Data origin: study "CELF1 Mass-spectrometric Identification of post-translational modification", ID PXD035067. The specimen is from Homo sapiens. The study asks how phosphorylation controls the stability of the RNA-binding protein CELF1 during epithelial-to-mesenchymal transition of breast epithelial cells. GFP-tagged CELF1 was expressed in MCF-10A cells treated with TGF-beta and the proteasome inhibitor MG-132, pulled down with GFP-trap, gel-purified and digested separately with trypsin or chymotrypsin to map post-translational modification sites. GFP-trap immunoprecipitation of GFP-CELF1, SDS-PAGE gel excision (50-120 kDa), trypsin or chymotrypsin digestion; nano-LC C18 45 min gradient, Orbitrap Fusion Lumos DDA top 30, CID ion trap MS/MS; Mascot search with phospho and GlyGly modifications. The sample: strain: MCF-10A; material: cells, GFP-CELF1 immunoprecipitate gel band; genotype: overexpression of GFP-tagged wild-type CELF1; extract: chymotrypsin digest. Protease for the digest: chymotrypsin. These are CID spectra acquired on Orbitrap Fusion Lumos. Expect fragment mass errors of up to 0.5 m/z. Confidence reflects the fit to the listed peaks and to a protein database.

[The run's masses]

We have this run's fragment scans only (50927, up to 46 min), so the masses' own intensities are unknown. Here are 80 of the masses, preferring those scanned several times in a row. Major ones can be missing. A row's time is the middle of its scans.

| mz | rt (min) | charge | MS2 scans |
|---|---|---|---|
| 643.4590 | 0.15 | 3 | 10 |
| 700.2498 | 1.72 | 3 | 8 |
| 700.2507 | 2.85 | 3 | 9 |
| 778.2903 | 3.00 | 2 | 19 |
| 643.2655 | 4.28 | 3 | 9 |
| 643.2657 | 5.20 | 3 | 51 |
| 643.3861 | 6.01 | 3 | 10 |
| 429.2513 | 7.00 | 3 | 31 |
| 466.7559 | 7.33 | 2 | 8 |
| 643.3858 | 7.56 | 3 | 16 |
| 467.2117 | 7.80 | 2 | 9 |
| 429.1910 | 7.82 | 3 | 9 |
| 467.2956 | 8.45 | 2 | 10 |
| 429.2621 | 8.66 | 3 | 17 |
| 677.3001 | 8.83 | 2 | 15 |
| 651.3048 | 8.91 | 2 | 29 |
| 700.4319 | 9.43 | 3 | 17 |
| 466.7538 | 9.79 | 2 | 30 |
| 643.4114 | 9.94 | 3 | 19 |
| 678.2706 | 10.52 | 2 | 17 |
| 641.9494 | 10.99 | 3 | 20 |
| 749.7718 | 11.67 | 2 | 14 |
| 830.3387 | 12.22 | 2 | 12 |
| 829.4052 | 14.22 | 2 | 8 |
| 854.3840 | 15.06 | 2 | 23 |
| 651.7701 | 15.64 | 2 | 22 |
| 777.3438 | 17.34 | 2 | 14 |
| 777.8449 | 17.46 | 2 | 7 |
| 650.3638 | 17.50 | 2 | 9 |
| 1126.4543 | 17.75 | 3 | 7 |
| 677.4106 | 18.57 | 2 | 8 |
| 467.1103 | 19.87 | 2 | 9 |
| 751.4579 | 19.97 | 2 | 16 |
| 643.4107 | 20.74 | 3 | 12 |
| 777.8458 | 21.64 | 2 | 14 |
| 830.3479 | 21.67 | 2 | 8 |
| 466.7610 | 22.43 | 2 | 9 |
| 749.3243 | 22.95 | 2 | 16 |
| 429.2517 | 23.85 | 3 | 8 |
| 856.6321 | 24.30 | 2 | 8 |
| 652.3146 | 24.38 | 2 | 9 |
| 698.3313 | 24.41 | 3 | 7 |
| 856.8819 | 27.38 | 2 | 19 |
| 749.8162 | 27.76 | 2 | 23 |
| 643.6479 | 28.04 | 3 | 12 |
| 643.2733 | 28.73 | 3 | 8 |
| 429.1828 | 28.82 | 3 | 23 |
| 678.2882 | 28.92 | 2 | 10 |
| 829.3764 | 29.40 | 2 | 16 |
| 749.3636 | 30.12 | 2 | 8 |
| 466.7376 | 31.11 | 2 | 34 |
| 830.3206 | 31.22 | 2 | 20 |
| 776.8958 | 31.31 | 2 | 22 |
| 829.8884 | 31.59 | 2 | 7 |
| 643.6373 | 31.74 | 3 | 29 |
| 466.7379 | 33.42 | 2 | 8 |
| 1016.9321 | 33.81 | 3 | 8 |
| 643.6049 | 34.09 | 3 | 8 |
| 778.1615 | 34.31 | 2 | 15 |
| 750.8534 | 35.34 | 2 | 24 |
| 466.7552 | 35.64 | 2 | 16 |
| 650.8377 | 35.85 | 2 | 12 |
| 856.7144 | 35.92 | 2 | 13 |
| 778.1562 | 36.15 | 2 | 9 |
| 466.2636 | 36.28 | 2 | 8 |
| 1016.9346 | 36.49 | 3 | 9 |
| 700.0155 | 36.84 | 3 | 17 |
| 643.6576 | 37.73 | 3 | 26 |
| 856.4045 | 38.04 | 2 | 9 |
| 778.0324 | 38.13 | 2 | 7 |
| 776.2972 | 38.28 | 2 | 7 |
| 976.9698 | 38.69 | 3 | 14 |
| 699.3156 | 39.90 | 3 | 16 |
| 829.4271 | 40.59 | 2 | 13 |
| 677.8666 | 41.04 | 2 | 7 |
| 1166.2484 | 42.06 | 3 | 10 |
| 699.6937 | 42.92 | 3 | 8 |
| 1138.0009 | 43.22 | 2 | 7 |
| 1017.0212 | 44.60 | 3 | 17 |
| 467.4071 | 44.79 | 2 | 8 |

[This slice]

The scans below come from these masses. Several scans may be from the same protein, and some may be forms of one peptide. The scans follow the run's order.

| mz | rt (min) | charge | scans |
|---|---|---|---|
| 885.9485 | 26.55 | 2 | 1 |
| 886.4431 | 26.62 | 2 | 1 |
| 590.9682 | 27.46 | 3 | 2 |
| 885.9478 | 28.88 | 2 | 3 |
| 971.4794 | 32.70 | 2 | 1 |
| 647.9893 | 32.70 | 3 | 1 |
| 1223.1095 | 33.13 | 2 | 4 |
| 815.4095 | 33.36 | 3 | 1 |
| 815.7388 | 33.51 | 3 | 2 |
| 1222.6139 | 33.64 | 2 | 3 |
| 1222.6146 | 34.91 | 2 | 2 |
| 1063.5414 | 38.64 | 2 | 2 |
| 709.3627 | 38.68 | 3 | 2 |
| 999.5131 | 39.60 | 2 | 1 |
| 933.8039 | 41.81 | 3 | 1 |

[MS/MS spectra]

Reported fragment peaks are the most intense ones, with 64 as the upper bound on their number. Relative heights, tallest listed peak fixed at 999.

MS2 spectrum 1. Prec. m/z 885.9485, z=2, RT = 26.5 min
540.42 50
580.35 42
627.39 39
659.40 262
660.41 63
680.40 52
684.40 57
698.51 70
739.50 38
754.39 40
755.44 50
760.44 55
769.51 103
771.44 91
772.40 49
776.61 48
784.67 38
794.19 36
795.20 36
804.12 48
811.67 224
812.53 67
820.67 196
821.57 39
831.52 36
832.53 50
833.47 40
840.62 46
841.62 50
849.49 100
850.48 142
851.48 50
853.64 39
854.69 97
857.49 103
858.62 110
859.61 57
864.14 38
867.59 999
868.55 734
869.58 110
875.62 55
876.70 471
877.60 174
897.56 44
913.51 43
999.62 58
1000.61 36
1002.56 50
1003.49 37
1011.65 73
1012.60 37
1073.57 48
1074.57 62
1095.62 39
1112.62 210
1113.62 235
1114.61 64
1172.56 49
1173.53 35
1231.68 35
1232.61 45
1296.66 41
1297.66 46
Interpreted peaks: 659.40 (y(7)), 760.44 (y(8)), 1002.56 (y(10)), 1073.57 (y(11)), 1231.68 (y(13)), 540.42 (b(7)), 627.39 (b(8)), 698.51 (b(9)), 769.51 (b(10)), 897.56 (b(11)), 1011.65 (b(12)), 1112.62 (b(13)), 1296.66 (b(15)), 857.49 (y(9)-NH3), 680.40 (b(9)-H2O), 1095.62 (b(13)-NH3), 876.70 (precursor-H2O++), 660.41 (y(7) 13C), 1003.49 (y(10) 13C), 1012.60 (b(12) 13C)
Assignment: AALAAAASAAQNTPSGTNAL
Probability: 0.90
Next best: none
Protein: CUGBP Elav-like family member 1 (CELF1, Q92879)

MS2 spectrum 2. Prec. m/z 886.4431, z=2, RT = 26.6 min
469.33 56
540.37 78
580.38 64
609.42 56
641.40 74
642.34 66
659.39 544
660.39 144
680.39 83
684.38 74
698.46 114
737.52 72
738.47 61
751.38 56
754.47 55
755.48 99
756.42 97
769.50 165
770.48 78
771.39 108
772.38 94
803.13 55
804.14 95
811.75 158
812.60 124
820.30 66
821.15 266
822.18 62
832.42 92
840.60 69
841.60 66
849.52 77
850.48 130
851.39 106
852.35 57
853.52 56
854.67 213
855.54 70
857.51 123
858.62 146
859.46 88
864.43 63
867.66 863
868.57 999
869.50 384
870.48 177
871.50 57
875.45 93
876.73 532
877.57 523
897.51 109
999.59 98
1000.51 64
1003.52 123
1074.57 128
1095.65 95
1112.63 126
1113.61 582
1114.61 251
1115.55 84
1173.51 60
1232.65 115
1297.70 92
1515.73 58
Relative to scan 1, the neutral mass is about 0.99 Da heavier. Recurring here: scan 1's b(7), b(9), b(10), b(11) and y(7).
Interpreted peaks: 659.39 (y(7)), 875.45 (y(9)), 1003.52 (y(10)), 1074.57 (y(11)), 1232.65 (y(13)), 469.33 (b(6)), 540.37 (b(7)), 698.46 (b(9)), 769.50 (b(10)), 897.51 (b(11)), 1113.61 (b(13)), 1297.70 (b(15)), 641.40 (y(7)-H2O), 857.51 (y(9)-H2O), 609.42 (b(8)-H2O), 680.39 (b(9)-H2O), 751.38 (b(10)-H2O), 1095.65 (b(13)-H2O), 660.39 (y(7) 13C), 770.48 (b(10) 13C), 1114.61 (b(13) 13C)
Assignment: AALAAAASAAQN(deam)TPSGTNAL
Probability: 0.85
Next best: none
Protein: CUGBP Elav-like family member 1 (CELF1, Q92879)

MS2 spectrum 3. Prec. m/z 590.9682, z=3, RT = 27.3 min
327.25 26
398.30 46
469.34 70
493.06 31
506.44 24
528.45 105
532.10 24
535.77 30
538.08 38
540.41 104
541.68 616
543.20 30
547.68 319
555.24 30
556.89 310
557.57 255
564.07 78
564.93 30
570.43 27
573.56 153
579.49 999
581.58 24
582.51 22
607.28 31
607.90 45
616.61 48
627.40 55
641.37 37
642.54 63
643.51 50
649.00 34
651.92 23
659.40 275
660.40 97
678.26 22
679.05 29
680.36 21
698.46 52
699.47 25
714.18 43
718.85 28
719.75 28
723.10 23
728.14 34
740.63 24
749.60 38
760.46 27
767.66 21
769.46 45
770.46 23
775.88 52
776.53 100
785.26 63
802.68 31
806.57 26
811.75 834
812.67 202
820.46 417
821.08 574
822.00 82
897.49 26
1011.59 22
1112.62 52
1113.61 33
Same neutral mass as scan 1, at another charge. The peaks in common include scan 1's b(8), b(9), b(10), b(11), b(12), b(13), y(7) and y(8).
Interpreted peaks: 659.40 (y(7)), 760.46 (y(8)), 327.25 (b(4)), 398.30 (b(5)), 469.34 (b(6)), 540.41 (b(7)), 627.40 (b(8)), 698.46 (b(9)), 769.46 (b(10)), 897.49 (b(11)), 1011.59 (b(12)), 1112.62 (b(13)), 556.89 (b(13)++), 820.46 (b(19)++), 641.37 (y(7)-H2O), 528.45 (y(11)-H2O++), 811.75 (b(19)-H2O++), 660.40 (y(7) 13C), 699.47 (b(9) 13C), 770.46 (b(10) 13C), 1113.61 (b(13) 13C)
Assignment: AALAAAASAAQNTPSGTNAL
Probability: 0.90
Next best: none
Protein: CUGBP Elav-like family member 1 (CELF1, Q92879)

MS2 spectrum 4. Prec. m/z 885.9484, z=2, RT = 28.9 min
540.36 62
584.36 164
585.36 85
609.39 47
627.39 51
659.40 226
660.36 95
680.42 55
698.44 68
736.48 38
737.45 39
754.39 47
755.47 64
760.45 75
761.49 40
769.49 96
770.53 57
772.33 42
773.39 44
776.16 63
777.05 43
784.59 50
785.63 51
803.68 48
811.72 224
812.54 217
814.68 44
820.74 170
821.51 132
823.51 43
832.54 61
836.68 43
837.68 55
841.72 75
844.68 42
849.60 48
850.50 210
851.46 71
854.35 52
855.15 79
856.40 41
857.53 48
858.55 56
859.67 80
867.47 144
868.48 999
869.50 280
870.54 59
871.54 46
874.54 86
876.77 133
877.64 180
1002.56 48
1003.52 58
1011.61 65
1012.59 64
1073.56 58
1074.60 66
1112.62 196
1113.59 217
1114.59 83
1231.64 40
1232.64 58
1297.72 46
The same precursor as scan 1, but 2 min later. The peaks in common include that scan's b(10), b(12), b(13), y(7), y(8), y(10), y(11) and y(13).
Interpreted peaks: 659.40 (y(7)), 760.45 (y(8)), 874.54 (y(9)), 1002.56 (y(10)), 1073.56 (y(11)), 1231.64 (y(13)), 540.36 (b(7)), 627.39 (b(8)), 698.44 (b(9)), 769.49 (b(10)), 1011.61 (b(12)), 1112.62 (b(13)), 857.53 (y(9)-NH3), 609.39 (b(8)-H2O), 680.42 (b(9)-H2O), 876.77 (precursor-H2O++), 660.36 (y(7) 13C), 761.49 (y(8) 13C), 770.53 (b(10) 13C)
Assignment: AALAAAASAAQNTPSGTNAL
Probability: 0.90
Next best: none
Protein: CUGBP Elav-like family member 1 (CELF1, Q92879)

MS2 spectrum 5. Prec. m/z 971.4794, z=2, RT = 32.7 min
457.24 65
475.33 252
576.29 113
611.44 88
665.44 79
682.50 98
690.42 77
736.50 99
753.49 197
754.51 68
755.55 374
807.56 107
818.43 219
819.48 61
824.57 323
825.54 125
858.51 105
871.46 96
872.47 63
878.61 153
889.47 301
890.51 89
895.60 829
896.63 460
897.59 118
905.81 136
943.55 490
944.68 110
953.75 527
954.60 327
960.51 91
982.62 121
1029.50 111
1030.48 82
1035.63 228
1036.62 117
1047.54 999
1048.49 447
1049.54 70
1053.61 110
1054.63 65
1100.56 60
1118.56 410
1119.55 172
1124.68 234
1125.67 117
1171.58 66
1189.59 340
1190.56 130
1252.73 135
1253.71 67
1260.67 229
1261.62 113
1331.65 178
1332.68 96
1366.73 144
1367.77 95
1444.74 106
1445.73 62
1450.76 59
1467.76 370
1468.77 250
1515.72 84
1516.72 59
Interpreted peaks: 475.33 (y(5)), 576.29 (y(6)), 690.42 (y(7)), 818.43 (y(8)), 889.47 (y(9)), 960.51 (y(10)), 1047.54 (y(11)), 1118.56 (y(12)), 1189.59 (y(13)), 1260.67 (y(14)), 1331.65 (y(15)), 1444.74 (y(16)), 1515.72 (y(17)), 611.44 (b(6)), 682.50 (b(7)), 753.49 (b(8)), 824.57 (b(9)), 895.60 (b(10)), 982.62 (b(11)), 1053.61 (b(12)), 1124.68 (b(13)), 1252.73 (b(14)), 1366.73 (b(15)), 1467.76 (b(16)), 457.24 (y(5)-H2O), 871.46 (y(9)-H2O), 1029.50 (y(11)-H2O), 1100.56 (y(12)-H2O), 1171.58 (y(13)-H2O), 665.44 (b(7)-NH3), 736.50 (b(8)-NH3), 807.56 (b(9)-NH3), 878.61 (b(10)-NH3), 1035.63 (b(12)-H2O), 1450.76 (b(16)-NH3), 754.51 (b(8) 13C), 819.48 (y(8) 13C), 825.54 (b(9) 13C), 890.51 (y(9) 13C), 896.63 (b(10) 13C), 1048.49 (y(11) 13C), 1054.63 (b(12) 13C), 1119.55 (y(12) 13C), 1125.67 (b(13) 13C), 1190.56 (y(13) 13C), 1253.71 (b(14) 13C), 1261.62 (y(14) 13C), 1332.68 (y(15) 13C), 1367.77 (b(15) 13C), 1445.73 (y(16) 13C), 1468.77 (b(16) 13C), 1516.72 (y(17) 13C)
Assignment: QNLAALAAAASAAQNTPSGTN
Probability: 0.98
Next best: none
Protein: CUGBP Elav-like family member 1 (CELF1, Q92879)

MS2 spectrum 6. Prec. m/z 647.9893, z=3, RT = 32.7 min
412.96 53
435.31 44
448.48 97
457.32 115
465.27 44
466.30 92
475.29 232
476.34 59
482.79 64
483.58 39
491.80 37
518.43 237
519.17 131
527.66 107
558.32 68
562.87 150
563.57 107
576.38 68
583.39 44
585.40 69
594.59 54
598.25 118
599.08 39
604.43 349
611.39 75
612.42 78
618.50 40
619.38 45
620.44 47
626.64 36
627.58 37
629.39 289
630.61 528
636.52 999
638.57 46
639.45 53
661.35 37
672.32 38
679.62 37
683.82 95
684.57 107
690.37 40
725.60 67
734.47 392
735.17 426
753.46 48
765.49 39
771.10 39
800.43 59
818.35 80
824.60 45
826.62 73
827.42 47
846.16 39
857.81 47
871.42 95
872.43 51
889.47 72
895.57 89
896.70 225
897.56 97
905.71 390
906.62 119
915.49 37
Same neutral mass as scan 5, in a different charge state and at about the same time. Recurring here: that scan's b(8), b(9), b(10), y(5), y(6), y(7), y(8) and y(9).
Interpreted peaks: 475.29 (y(5)), 576.38 (y(6)), 690.37 (y(7)), 818.35 (y(8)), 889.47 (y(9)), 611.39 (b(6)), 753.46 (b(8)), 824.60 (b(9)), 895.57 (b(10)), 448.48 (b(10)++), 527.66 (b(12)++), 562.87 (b(13)++), 683.82 (b(15)++), 734.47 (b(16)++), 905.71 (b(20)++), 457.32 (y(5)-H2O), 871.42 (y(9)-H2O), 518.43 (b(12)-H2O++), 896.70 (b(20)-H2O++), 476.34 (y(5) 13C)
Assignment: QNLAALAAAASAAQNTPSGTN
Probability: 0.90
Next best: none
Protein: CUGBP Elav-like family member 1 (CELF1, Q92879)

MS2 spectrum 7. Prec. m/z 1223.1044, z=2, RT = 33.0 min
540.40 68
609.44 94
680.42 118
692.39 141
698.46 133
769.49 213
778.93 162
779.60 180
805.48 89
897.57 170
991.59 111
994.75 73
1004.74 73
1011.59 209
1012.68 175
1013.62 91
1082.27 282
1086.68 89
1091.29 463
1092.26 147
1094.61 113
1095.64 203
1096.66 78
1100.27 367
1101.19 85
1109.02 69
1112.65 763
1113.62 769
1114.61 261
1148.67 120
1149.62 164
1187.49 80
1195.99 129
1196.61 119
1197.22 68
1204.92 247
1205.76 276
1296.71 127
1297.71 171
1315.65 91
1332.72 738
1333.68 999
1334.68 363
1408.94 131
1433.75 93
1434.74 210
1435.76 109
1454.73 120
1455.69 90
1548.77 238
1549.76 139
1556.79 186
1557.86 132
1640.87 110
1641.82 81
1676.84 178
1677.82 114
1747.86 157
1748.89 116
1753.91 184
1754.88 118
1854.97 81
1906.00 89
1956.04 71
Relative to scan 2, this peptide measures about 673.32 Da heavier. Recurring here: that scan's b(7), b(9), b(10) and b(11). Shifted by that mass: scan 2's y(9) to 1548.77 (y(16) here), y(10) to 1676.84 (y(17) here), y(11) to 1747.86 (y(18) here), y(13) to 1906.00 (y(20) here).
Interpreted peaks: 692.39 (y(7)), 805.48 (y(8)), 991.59 (y(10)), 1149.62 (y(12)), 1333.68 (y(14)), 1434.74 (y(15)), 1548.77 (y(16)), 1676.84 (y(17)), 1747.86 (y(18)), 1906.00 (y(20)), 540.40 (b(7)), 698.46 (b(9)), 769.49 (b(10)), 897.57 (b(11)), 1011.59 (b(12)), 1112.65 (b(13)), 1296.71 (b(15)), 1454.73 (b(17)), 1640.87 (b(19)), 1753.91 (b(20)), 1854.97 (b(21)), 1956.04 (b(22)), 1315.65 (y(14)-H2O), 609.44 (b(8)-H2O), 680.42 (b(9)-H2O), 1094.61 (b(13)-H2O), 1095.64 (b(13)-NH3), 1096.66 (b(13)-NH3 13C), 1334.68 (y(14) 13C), 1435.76 (y(15) 13C), 1455.69 (b(17) 13C), 1549.76 (y(16) 13C), 1641.82 (b(19) 13C), 1677.82 (y(17) 13C), 1748.89 (y(18) 13C), 1754.88 (b(20) 13C)
Assignment: AALAAAASAAQNTPSGTN(deam)ALTTSSSPL
Probability: 0.95
Next best: none
Protein: CUGBP Elav-like family member 1 (CELF1, Q92879)

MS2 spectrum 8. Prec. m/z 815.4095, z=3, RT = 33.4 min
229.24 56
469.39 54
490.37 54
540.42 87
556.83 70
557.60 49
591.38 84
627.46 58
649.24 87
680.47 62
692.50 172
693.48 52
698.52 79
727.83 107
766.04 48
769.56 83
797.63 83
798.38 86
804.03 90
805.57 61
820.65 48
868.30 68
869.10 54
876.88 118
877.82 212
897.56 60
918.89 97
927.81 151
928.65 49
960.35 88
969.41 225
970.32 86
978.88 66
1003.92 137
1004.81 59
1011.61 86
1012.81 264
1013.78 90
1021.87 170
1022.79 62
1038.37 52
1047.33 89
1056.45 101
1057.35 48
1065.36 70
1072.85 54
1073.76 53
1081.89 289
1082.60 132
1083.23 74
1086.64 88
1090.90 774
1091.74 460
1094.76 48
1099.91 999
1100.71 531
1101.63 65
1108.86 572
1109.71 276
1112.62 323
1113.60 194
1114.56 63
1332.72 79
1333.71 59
Against scan 7, the neutral mass is about 0.99 Da lighter. Recurring here: scan 7's b(7), b(9), b(10), b(11), b(12), b(13), y(7) and y(8).
Interpreted peaks: 229.24 (y(2)), 490.37 (y(5)), 591.38 (y(6)), 692.50 (y(7)), 805.57 (y(8)), 1332.72 (y(14)), 469.39 (b(6)), 540.42 (b(7)), 627.46 (b(8)), 698.52 (b(9)), 769.56 (b(10)), 897.56 (b(11)), 1011.61 (b(12)), 1112.62 (b(13)), 556.83 (b(13)++), 649.24 (b(15)++), 727.83 (b(17)++), 820.65 (b(19)++), 927.81 (b(21)++), 1021.87 (b(23)++), 1065.36 (b(24)++), 1108.86 (b(25)++), 680.47 (b(9)-H2O), 1094.76 (b(13)-H2O), 868.30 (b(20)-H2O++), 918.89 (b(21)-H2O++), 969.41 (b(22)-H2O++), 1012.81 (b(23)-H2O++), 1056.45 (b(24)-H2O++), 1099.91 (b(25)-H2O++), 876.88 (b(20)++ or y(9)), 693.48 (y(7) 13C), 1113.60 (b(13) 13C), 1333.71 (y(14) 13C)
Assignment: AALAAAASAAQNTPSGTNALTTSSSPL
Probability: 0.99
Next best: none
Protein: CUGBP Elav-like family member 1 (CELF1, Q92879)

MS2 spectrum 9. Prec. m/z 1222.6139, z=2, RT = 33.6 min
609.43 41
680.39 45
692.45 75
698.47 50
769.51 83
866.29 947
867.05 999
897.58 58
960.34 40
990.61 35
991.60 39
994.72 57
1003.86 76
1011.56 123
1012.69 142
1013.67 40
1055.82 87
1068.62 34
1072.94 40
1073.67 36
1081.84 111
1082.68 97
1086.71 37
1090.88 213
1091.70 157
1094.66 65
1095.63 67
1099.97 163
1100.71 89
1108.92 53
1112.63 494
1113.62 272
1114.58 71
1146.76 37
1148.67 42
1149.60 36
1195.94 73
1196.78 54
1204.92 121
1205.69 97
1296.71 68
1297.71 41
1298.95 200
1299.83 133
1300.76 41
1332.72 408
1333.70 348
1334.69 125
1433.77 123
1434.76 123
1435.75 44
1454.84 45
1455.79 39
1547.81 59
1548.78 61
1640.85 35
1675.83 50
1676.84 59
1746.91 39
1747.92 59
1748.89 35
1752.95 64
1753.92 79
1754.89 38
Same neutral mass as scan 8, in a different charge state and at about the same time. Shared peaks include that scan's b(9), b(10), b(11), b(12), b(13), y(7) and y(14).
Interpreted peaks: 692.45 (y(7)), 990.61 (y(10)), 1148.67 (y(12)), 1332.72 (y(14)), 1433.77 (y(15)), 1547.81 (y(16)), 1675.83 (y(17)), 1746.91 (y(18)), 698.47 (b(9)), 769.51 (b(10)), 897.58 (b(11)), 1011.56 (b(12)), 1112.63 (b(13)), 1296.71 (b(15)), 1454.84 (b(17)), 1752.95 (b(20)), 1073.67 (y(11)-H2O), 609.43 (b(8)-H2O), 680.39 (b(9)-H2O), 1094.66 (b(13)-H2O), 1095.63 (b(13)-NH3), 1113.62 (b(13) 13C), 1149.60 (y(12) 13C), 1297.71 (b(15) 13C), 1333.70 (y(14) 13C), 1434.76 (y(15) 13C), 1455.79 (b(17) 13C), 1548.78 (y(16) 13C), 1676.84 (y(17) 13C), 1753.92 (b(20) 13C)
Assignment: AALAAAASAAQNTPSGTNALTTSSSPL
Probability: 0.90
Next best: none
Protein: CUGBP Elav-like family member 1 (CELF1, Q92879)

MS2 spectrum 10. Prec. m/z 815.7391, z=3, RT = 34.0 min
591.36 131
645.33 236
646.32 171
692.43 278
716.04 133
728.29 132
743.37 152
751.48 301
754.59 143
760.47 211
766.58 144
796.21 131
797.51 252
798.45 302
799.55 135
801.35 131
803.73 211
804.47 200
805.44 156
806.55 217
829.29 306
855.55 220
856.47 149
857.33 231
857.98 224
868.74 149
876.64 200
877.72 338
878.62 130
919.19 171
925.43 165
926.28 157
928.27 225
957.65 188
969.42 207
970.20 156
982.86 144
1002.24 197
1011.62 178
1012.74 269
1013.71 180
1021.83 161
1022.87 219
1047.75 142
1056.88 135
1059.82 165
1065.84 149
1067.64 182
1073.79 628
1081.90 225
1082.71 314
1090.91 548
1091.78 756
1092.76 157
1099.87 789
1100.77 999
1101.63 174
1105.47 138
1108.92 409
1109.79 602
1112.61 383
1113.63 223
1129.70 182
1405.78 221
Interpreted peaks: 591.36 (y(6)), 692.43 (y(7)), 876.64 (y(9)), 1011.62 (b(12)), 1112.61 (b(13)), 877.72 (b(20)++), 928.27 (b(21)++), 1065.84 (b(24)++), 1108.92 (b(25)++), 751.48 (b(10)-H2O), 1113.63 (b(13) 13C)
Assignment: AALAAAASAAQNTPSGTN(deam)ALTTSSSPL
Probability: 0.50
Next best: AALAAAASAAQN(deam)TPSGTNALTTSSSPL (prob. 0.25)
Protein: CUGBP Elav-like family member 1 (CELF1, Q92879), if the peptide is right

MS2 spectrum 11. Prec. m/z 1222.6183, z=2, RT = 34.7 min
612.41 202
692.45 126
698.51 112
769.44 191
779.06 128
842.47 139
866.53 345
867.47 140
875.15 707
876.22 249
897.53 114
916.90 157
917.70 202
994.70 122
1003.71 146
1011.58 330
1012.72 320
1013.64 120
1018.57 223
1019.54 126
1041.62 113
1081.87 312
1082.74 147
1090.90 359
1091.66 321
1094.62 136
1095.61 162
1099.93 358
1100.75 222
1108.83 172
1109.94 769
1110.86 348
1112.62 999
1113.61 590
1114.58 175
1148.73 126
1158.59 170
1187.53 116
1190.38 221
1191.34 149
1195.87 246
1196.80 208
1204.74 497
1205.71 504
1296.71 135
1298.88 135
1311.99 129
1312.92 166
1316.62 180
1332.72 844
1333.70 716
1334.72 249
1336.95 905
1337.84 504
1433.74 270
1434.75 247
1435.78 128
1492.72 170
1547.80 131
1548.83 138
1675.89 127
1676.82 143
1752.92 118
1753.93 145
The same precursor as scan 9. Shared peaks include scan 9's b(15), b(20), y(7), y(12), y(14), y(15), y(16) and y(17).
Interpreted peaks: 692.45 (y(7)), 1148.73 (y(12)), 1332.72 (y(14)), 1433.74 (y(15)), 1547.80 (y(16)), 1675.89 (y(17)), 698.51 (b(9)), 769.44 (b(10)), 897.53 (b(11)), 1011.58 (b(12)), 1112.62 (b(13)), 1296.71 (b(15)), 1752.92 (b(20)), 1094.62 (b(13)-H2O), 1095.61 (b(13)-NH3), 1113.61 (b(13) 13C), 1333.70 (y(14) 13C), 1434.75 (y(15) 13C), 1548.83 (y(16) 13C), 1676.82 (y(17) 13C), 1753.93 (b(20) 13C)
Assignment: AALAAAASAAQNTPSGTNALTTSSSPL
Probability: 0.90
Next best: none
Protein: CUGBP Elav-like family member 1 (CELF1, Q92879)

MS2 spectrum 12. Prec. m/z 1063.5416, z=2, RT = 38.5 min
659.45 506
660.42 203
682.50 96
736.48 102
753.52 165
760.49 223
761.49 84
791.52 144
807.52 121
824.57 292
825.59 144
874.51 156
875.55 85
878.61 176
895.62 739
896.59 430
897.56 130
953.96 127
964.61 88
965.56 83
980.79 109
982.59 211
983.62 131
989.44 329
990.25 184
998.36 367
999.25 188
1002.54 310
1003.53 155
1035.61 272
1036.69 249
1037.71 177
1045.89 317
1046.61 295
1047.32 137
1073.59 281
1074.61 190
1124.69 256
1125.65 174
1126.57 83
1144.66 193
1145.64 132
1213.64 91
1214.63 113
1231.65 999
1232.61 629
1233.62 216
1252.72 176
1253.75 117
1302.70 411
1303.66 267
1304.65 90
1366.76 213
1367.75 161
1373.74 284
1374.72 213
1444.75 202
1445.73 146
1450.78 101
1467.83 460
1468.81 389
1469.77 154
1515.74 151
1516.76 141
Compared with scan 6, the neutral mass is about 184.12 Da heavier. Recurring here: scan 6's b(8), b(9) and b(10). Moved by the same mass: scan 6's y(5) to 659.45 (y(7) here), y(6) to 760.49 (y(8) here), y(7) to 874.51 (y(9) here), y(8) to 1002.54 (y(10) here), y(9) to 1073.59 (y(11) here).
Interpreted peaks: 659.45 (y(7)), 760.49 (y(8)), 874.51 (y(9)), 1002.54 (y(10)), 1073.59 (y(11)), 1144.66 (y(12)), 1231.65 (y(13)), 1302.70 (y(14)), 1373.74 (y(15)), 1444.75 (y(16)), 1515.74 (y(17)), 682.50 (b(7)), 753.52 (b(8)), 824.57 (b(9)), 895.62 (b(10)), 982.59 (b(11)), 1124.69 (b(13)), 1252.72 (b(14)), 1366.76 (b(15)), 1467.83 (b(16)), 1213.64 (y(13)-H2O), 1214.63 (y(13)-NH3), 736.48 (b(8)-NH3), 807.52 (b(9)-NH3), 878.61 (b(10)-NH3), 964.61 (b(11)-H2O), 1035.61 (b(12)-H2O), 1450.78 (b(16)-NH3), 660.42 (y(7) 13C), 761.49 (y(8) 13C), 825.59 (b(9) 13C), 875.55 (y(9) 13C), 896.59 (b(10) 13C), 983.62 (b(11) 13C), 1003.53 (y(10) 13C), 1074.61 (y(11) 13C), 1125.65 (b(13) 13C), 1145.64 (y(12) 13C), 1232.61 (y(13) 13C), 1253.75 (b(14) 13C), 1303.66 (y(14) 13C), 1367.75 (b(15) 13C), 1374.72 (y(15) 13C), 1445.73 (y(16) 13C), 1468.81 (b(16) 13C), 1516.76 (y(17) 13C)
Assignment: QNLAALAAAASAAQNTPSGTNAL
Probability: 0.98
Next best: none
Protein: CUGBP Elav-like family member 1 (CELF1, Q92879)

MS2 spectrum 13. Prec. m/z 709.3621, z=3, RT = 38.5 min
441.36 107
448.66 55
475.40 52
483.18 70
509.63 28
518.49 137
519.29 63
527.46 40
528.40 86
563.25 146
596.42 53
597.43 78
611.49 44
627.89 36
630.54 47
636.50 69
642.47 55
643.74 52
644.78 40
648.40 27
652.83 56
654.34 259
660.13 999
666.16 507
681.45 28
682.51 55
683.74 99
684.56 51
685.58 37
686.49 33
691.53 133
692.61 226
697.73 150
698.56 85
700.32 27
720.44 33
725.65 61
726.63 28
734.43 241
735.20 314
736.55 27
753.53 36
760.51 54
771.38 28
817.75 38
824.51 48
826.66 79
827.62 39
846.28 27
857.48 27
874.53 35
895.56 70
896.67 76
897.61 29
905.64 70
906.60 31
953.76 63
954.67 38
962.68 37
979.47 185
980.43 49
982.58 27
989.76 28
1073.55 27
Same neutral mass as scan 12, at another charge and at about the same time. The peaks in common include scan 12's b(7), b(8), b(9), b(10), b(11), y(8), y(9) and y(11).
Interpreted peaks: 475.40 (y(5)), 760.51 (y(8)), 874.53 (y(9)), 1073.55 (y(11)), 611.49 (b(6)), 682.51 (b(7)), 753.53 (b(8)), 824.51 (b(9)), 895.56 (b(10)), 982.58 (b(11)), 563.25 (b(13)++), 683.74 (b(15)++), 734.43 (b(16)++), 518.49 (b(12)-H2O++), 654.34 (a(7))
Assignment: QNLAALAAAASAAQNTPSGTNAL
Probability: 0.90
Next best: none
Protein: CUGBP Elav-like family member 1 (CELF1, Q92879)

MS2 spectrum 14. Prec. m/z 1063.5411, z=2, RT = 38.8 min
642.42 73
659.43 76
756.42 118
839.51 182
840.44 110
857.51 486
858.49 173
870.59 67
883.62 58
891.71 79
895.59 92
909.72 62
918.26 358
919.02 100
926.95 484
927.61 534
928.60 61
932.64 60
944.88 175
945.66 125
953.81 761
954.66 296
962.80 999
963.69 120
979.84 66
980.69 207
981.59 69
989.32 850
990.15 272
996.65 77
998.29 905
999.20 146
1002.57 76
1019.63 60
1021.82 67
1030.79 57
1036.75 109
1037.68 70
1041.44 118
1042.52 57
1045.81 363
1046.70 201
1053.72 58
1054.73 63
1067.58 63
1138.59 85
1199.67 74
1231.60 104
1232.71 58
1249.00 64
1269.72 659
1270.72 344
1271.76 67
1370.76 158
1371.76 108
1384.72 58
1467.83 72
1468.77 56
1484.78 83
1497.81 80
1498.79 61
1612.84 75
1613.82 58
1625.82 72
Interpreted peaks: 659.43 (y(7)), 1002.57 (y(10)), 1231.60 (y(13)), 895.59 (b(10)), 1053.72 (b(12)), 1467.83 (b(16)), 642.42 (y(7)-NH3), 1497.81 (y(17)-H2O), 1054.73 (precursor-H2O++), 1232.71 (y(13) 13C), 1468.77 (b(16) 13C)
Assignment: QNLAALAAAASAAQNTPSGTNAL
Probability: 0.50
Next best: QAHPAGPPTLDPVNDLQLKD (prob. 0.20)
The evidence is split between these peptides.
Protein: CUGBP Elav-like family member 1 (CELF1, Q92879), if the peptide is right

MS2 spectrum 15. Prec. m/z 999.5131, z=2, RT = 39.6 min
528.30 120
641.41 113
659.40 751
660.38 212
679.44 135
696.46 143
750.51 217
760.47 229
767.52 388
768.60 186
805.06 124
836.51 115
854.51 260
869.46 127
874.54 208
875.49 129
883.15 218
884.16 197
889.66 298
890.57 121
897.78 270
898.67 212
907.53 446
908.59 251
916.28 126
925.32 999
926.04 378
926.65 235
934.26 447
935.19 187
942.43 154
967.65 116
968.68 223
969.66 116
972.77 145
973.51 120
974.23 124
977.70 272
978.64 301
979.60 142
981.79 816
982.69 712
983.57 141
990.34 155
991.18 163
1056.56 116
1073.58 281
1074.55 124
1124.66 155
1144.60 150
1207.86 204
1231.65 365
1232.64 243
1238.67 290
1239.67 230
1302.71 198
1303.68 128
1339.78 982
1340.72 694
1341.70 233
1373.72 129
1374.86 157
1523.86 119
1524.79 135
Against scan 13, this peptide measures about 128.05 Da lighter. The peaks in common include that scan's y(8), y(9) and y(11). Shifted by that mass: scan 13's b(9) to 696.46 (b(8) here), b(10) to 767.52 (b(9) here), b(11) to 854.51 (b(10) here).
Interpreted peaks: 659.40 (y(7)), 760.47 (y(8)), 874.54 (y(9)), 1073.58 (y(11)), 1144.60 (y(12)), 1231.65 (y(13)), 1302.71 (y(14)), 1373.72 (y(15)), 696.46 (b(8)), 767.52 (b(9)), 854.51 (b(10)), 1124.66 (b(13)), 1238.67 (b(14)), 1339.78 (b(15)), 1523.86 (b(17)), 641.41 (y(7)-H2O), 1056.56 (y(11)-NH3), 679.44 (b(8)-NH3), 750.51 (b(9)-NH3), 836.51 (b(10)-H2O), 907.53 (b(11)-H2O), 978.64 (b(12)-H2O), 660.38 (y(7) 13C), 768.60 (b(9) 13C), 875.49 (y(9) 13C), 1074.55 (y(11) 13C), 1232.64 (y(13) 13C), 1239.67 (b(14) 13C), 1303.68 (y(14) 13C), 1340.72 (b(15) 13C), 1524.79 (b(17) 13C)
Assignment: NLAALAAAASAAQNTPSGTNAL
Probability: 0.90
Next best: none
Protein: CUGBP Elav-like family member 1 (CELF1, Q92879)

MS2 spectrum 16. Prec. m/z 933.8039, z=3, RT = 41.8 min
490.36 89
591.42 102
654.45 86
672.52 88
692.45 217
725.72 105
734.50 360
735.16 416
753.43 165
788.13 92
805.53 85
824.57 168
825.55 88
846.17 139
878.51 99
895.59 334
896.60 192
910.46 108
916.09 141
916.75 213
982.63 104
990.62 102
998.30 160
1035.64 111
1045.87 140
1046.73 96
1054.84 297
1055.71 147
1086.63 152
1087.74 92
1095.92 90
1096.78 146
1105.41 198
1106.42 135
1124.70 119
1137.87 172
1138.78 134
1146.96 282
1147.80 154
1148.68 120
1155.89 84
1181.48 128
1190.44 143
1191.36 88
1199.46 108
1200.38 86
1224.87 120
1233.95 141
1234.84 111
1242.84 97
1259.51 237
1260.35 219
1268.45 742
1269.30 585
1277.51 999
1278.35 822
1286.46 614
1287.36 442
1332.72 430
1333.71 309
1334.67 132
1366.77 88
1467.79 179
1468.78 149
Against scan 11, this peptide measures about 355.17 Da heavier. The peaks in common include that scan's y(7), y(12) and y(14). Shifted by that mass: scan 11's b(10) to 1124.70 (b(13) here), b(12) to 1366.77 (b(15) here), b(13) to 1467.79 (b(16) here).
Interpreted peaks: 490.36 (y(5)), 591.42 (y(6)), 692.45 (y(7)), 805.53 (y(8)), 990.62 (y(10)), 1148.68 (y(12)), 1332.72 (y(14)), 753.43 (b(8)), 824.57 (b(9)), 895.59 (b(10)), 982.63 (b(11)), 1124.70 (b(13)), 1366.77 (b(15)), 1467.79 (b(16)), 734.50 (b(16)++), 998.30 (b(22)++), 1054.84 (b(23)++), 1105.41 (b(24)++), 1155.89 (b(25)++), 1199.46 (b(26)++), 1242.84 (b(27)++), 1286.46 (b(28)++), 878.51 (b(10)-NH3), 1035.64 (b(12)-H2O), 846.17 (b(19)-H2O++), 1277.51 (b(28)-H2O++), 654.45 (a(7)), 825.55 (b(9) 13C), 896.60 (b(10) 13C), 1333.71 (y(14) 13C), 1468.78 (b(16) 13C)
Assignment: QNLAALAAAASAAQNTPSGTNALTTSSSPL
Probability: 0.90
Next best: none
Protein: CUGBP Elav-like family member 1 (CELF1, Q92879)

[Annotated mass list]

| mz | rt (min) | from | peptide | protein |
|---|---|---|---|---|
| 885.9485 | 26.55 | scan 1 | AALAAAASAAQNTPSGTNAL | CELF1 |
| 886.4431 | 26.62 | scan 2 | AALAAAASAAQN(deam)TPSGTNAL | CELF1 |
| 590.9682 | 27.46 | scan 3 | AALAAAASAAQNTPSGTNAL | CELF1 |
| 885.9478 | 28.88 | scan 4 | AALAAAASAAQNTPSGTNAL | CELF1 |
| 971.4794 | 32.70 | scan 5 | QNLAALAAAASAAQNTPSGTN | CELF1 |
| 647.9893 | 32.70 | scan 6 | QNLAALAAAASAAQNTPSGTN | CELF1 |
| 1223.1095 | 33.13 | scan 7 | AALAAAASAAQNTPSGTN(deam)ALTTSSSPL | CELF1 |
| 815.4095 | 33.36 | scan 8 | AALAAAASAAQNTPSGTNALTTSSSPL | CELF1 |
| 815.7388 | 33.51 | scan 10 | AALAAAASAAQNTPSGTN(deam)ALTTSSSPL (only a guess) | CELF1, if the peptide is right |
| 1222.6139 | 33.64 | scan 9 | AALAAAASAAQNTPSGTNALTTSSSPL | CELF1 |
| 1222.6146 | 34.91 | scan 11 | AALAAAASAAQNTPSGTNALTTSSSPL | CELF1 |
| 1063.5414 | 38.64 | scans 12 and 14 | QNLAALAAAASAAQNTPSGTNAL | CELF1 |
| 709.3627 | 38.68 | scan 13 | QNLAALAAAASAAQNTPSGTNAL | CELF1 |
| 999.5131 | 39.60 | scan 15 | NLAALAAAASAAQNTPSGTNAL | CELF1 |
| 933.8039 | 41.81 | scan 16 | QNLAALAAAASAAQNTPSGTNALTTSSSPL | CELF1 |

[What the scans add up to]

- Scans 1, 2, 3, 4, 5, 6, 7, 8, 9, 11, 12, 13, 15 and 16: 6 peptides of CUGBP Elav-like family member 1 (CELF1, Q92879). These scans cover residues 262-291 of its 486 residues. Scans 10 and 14 may belong here too.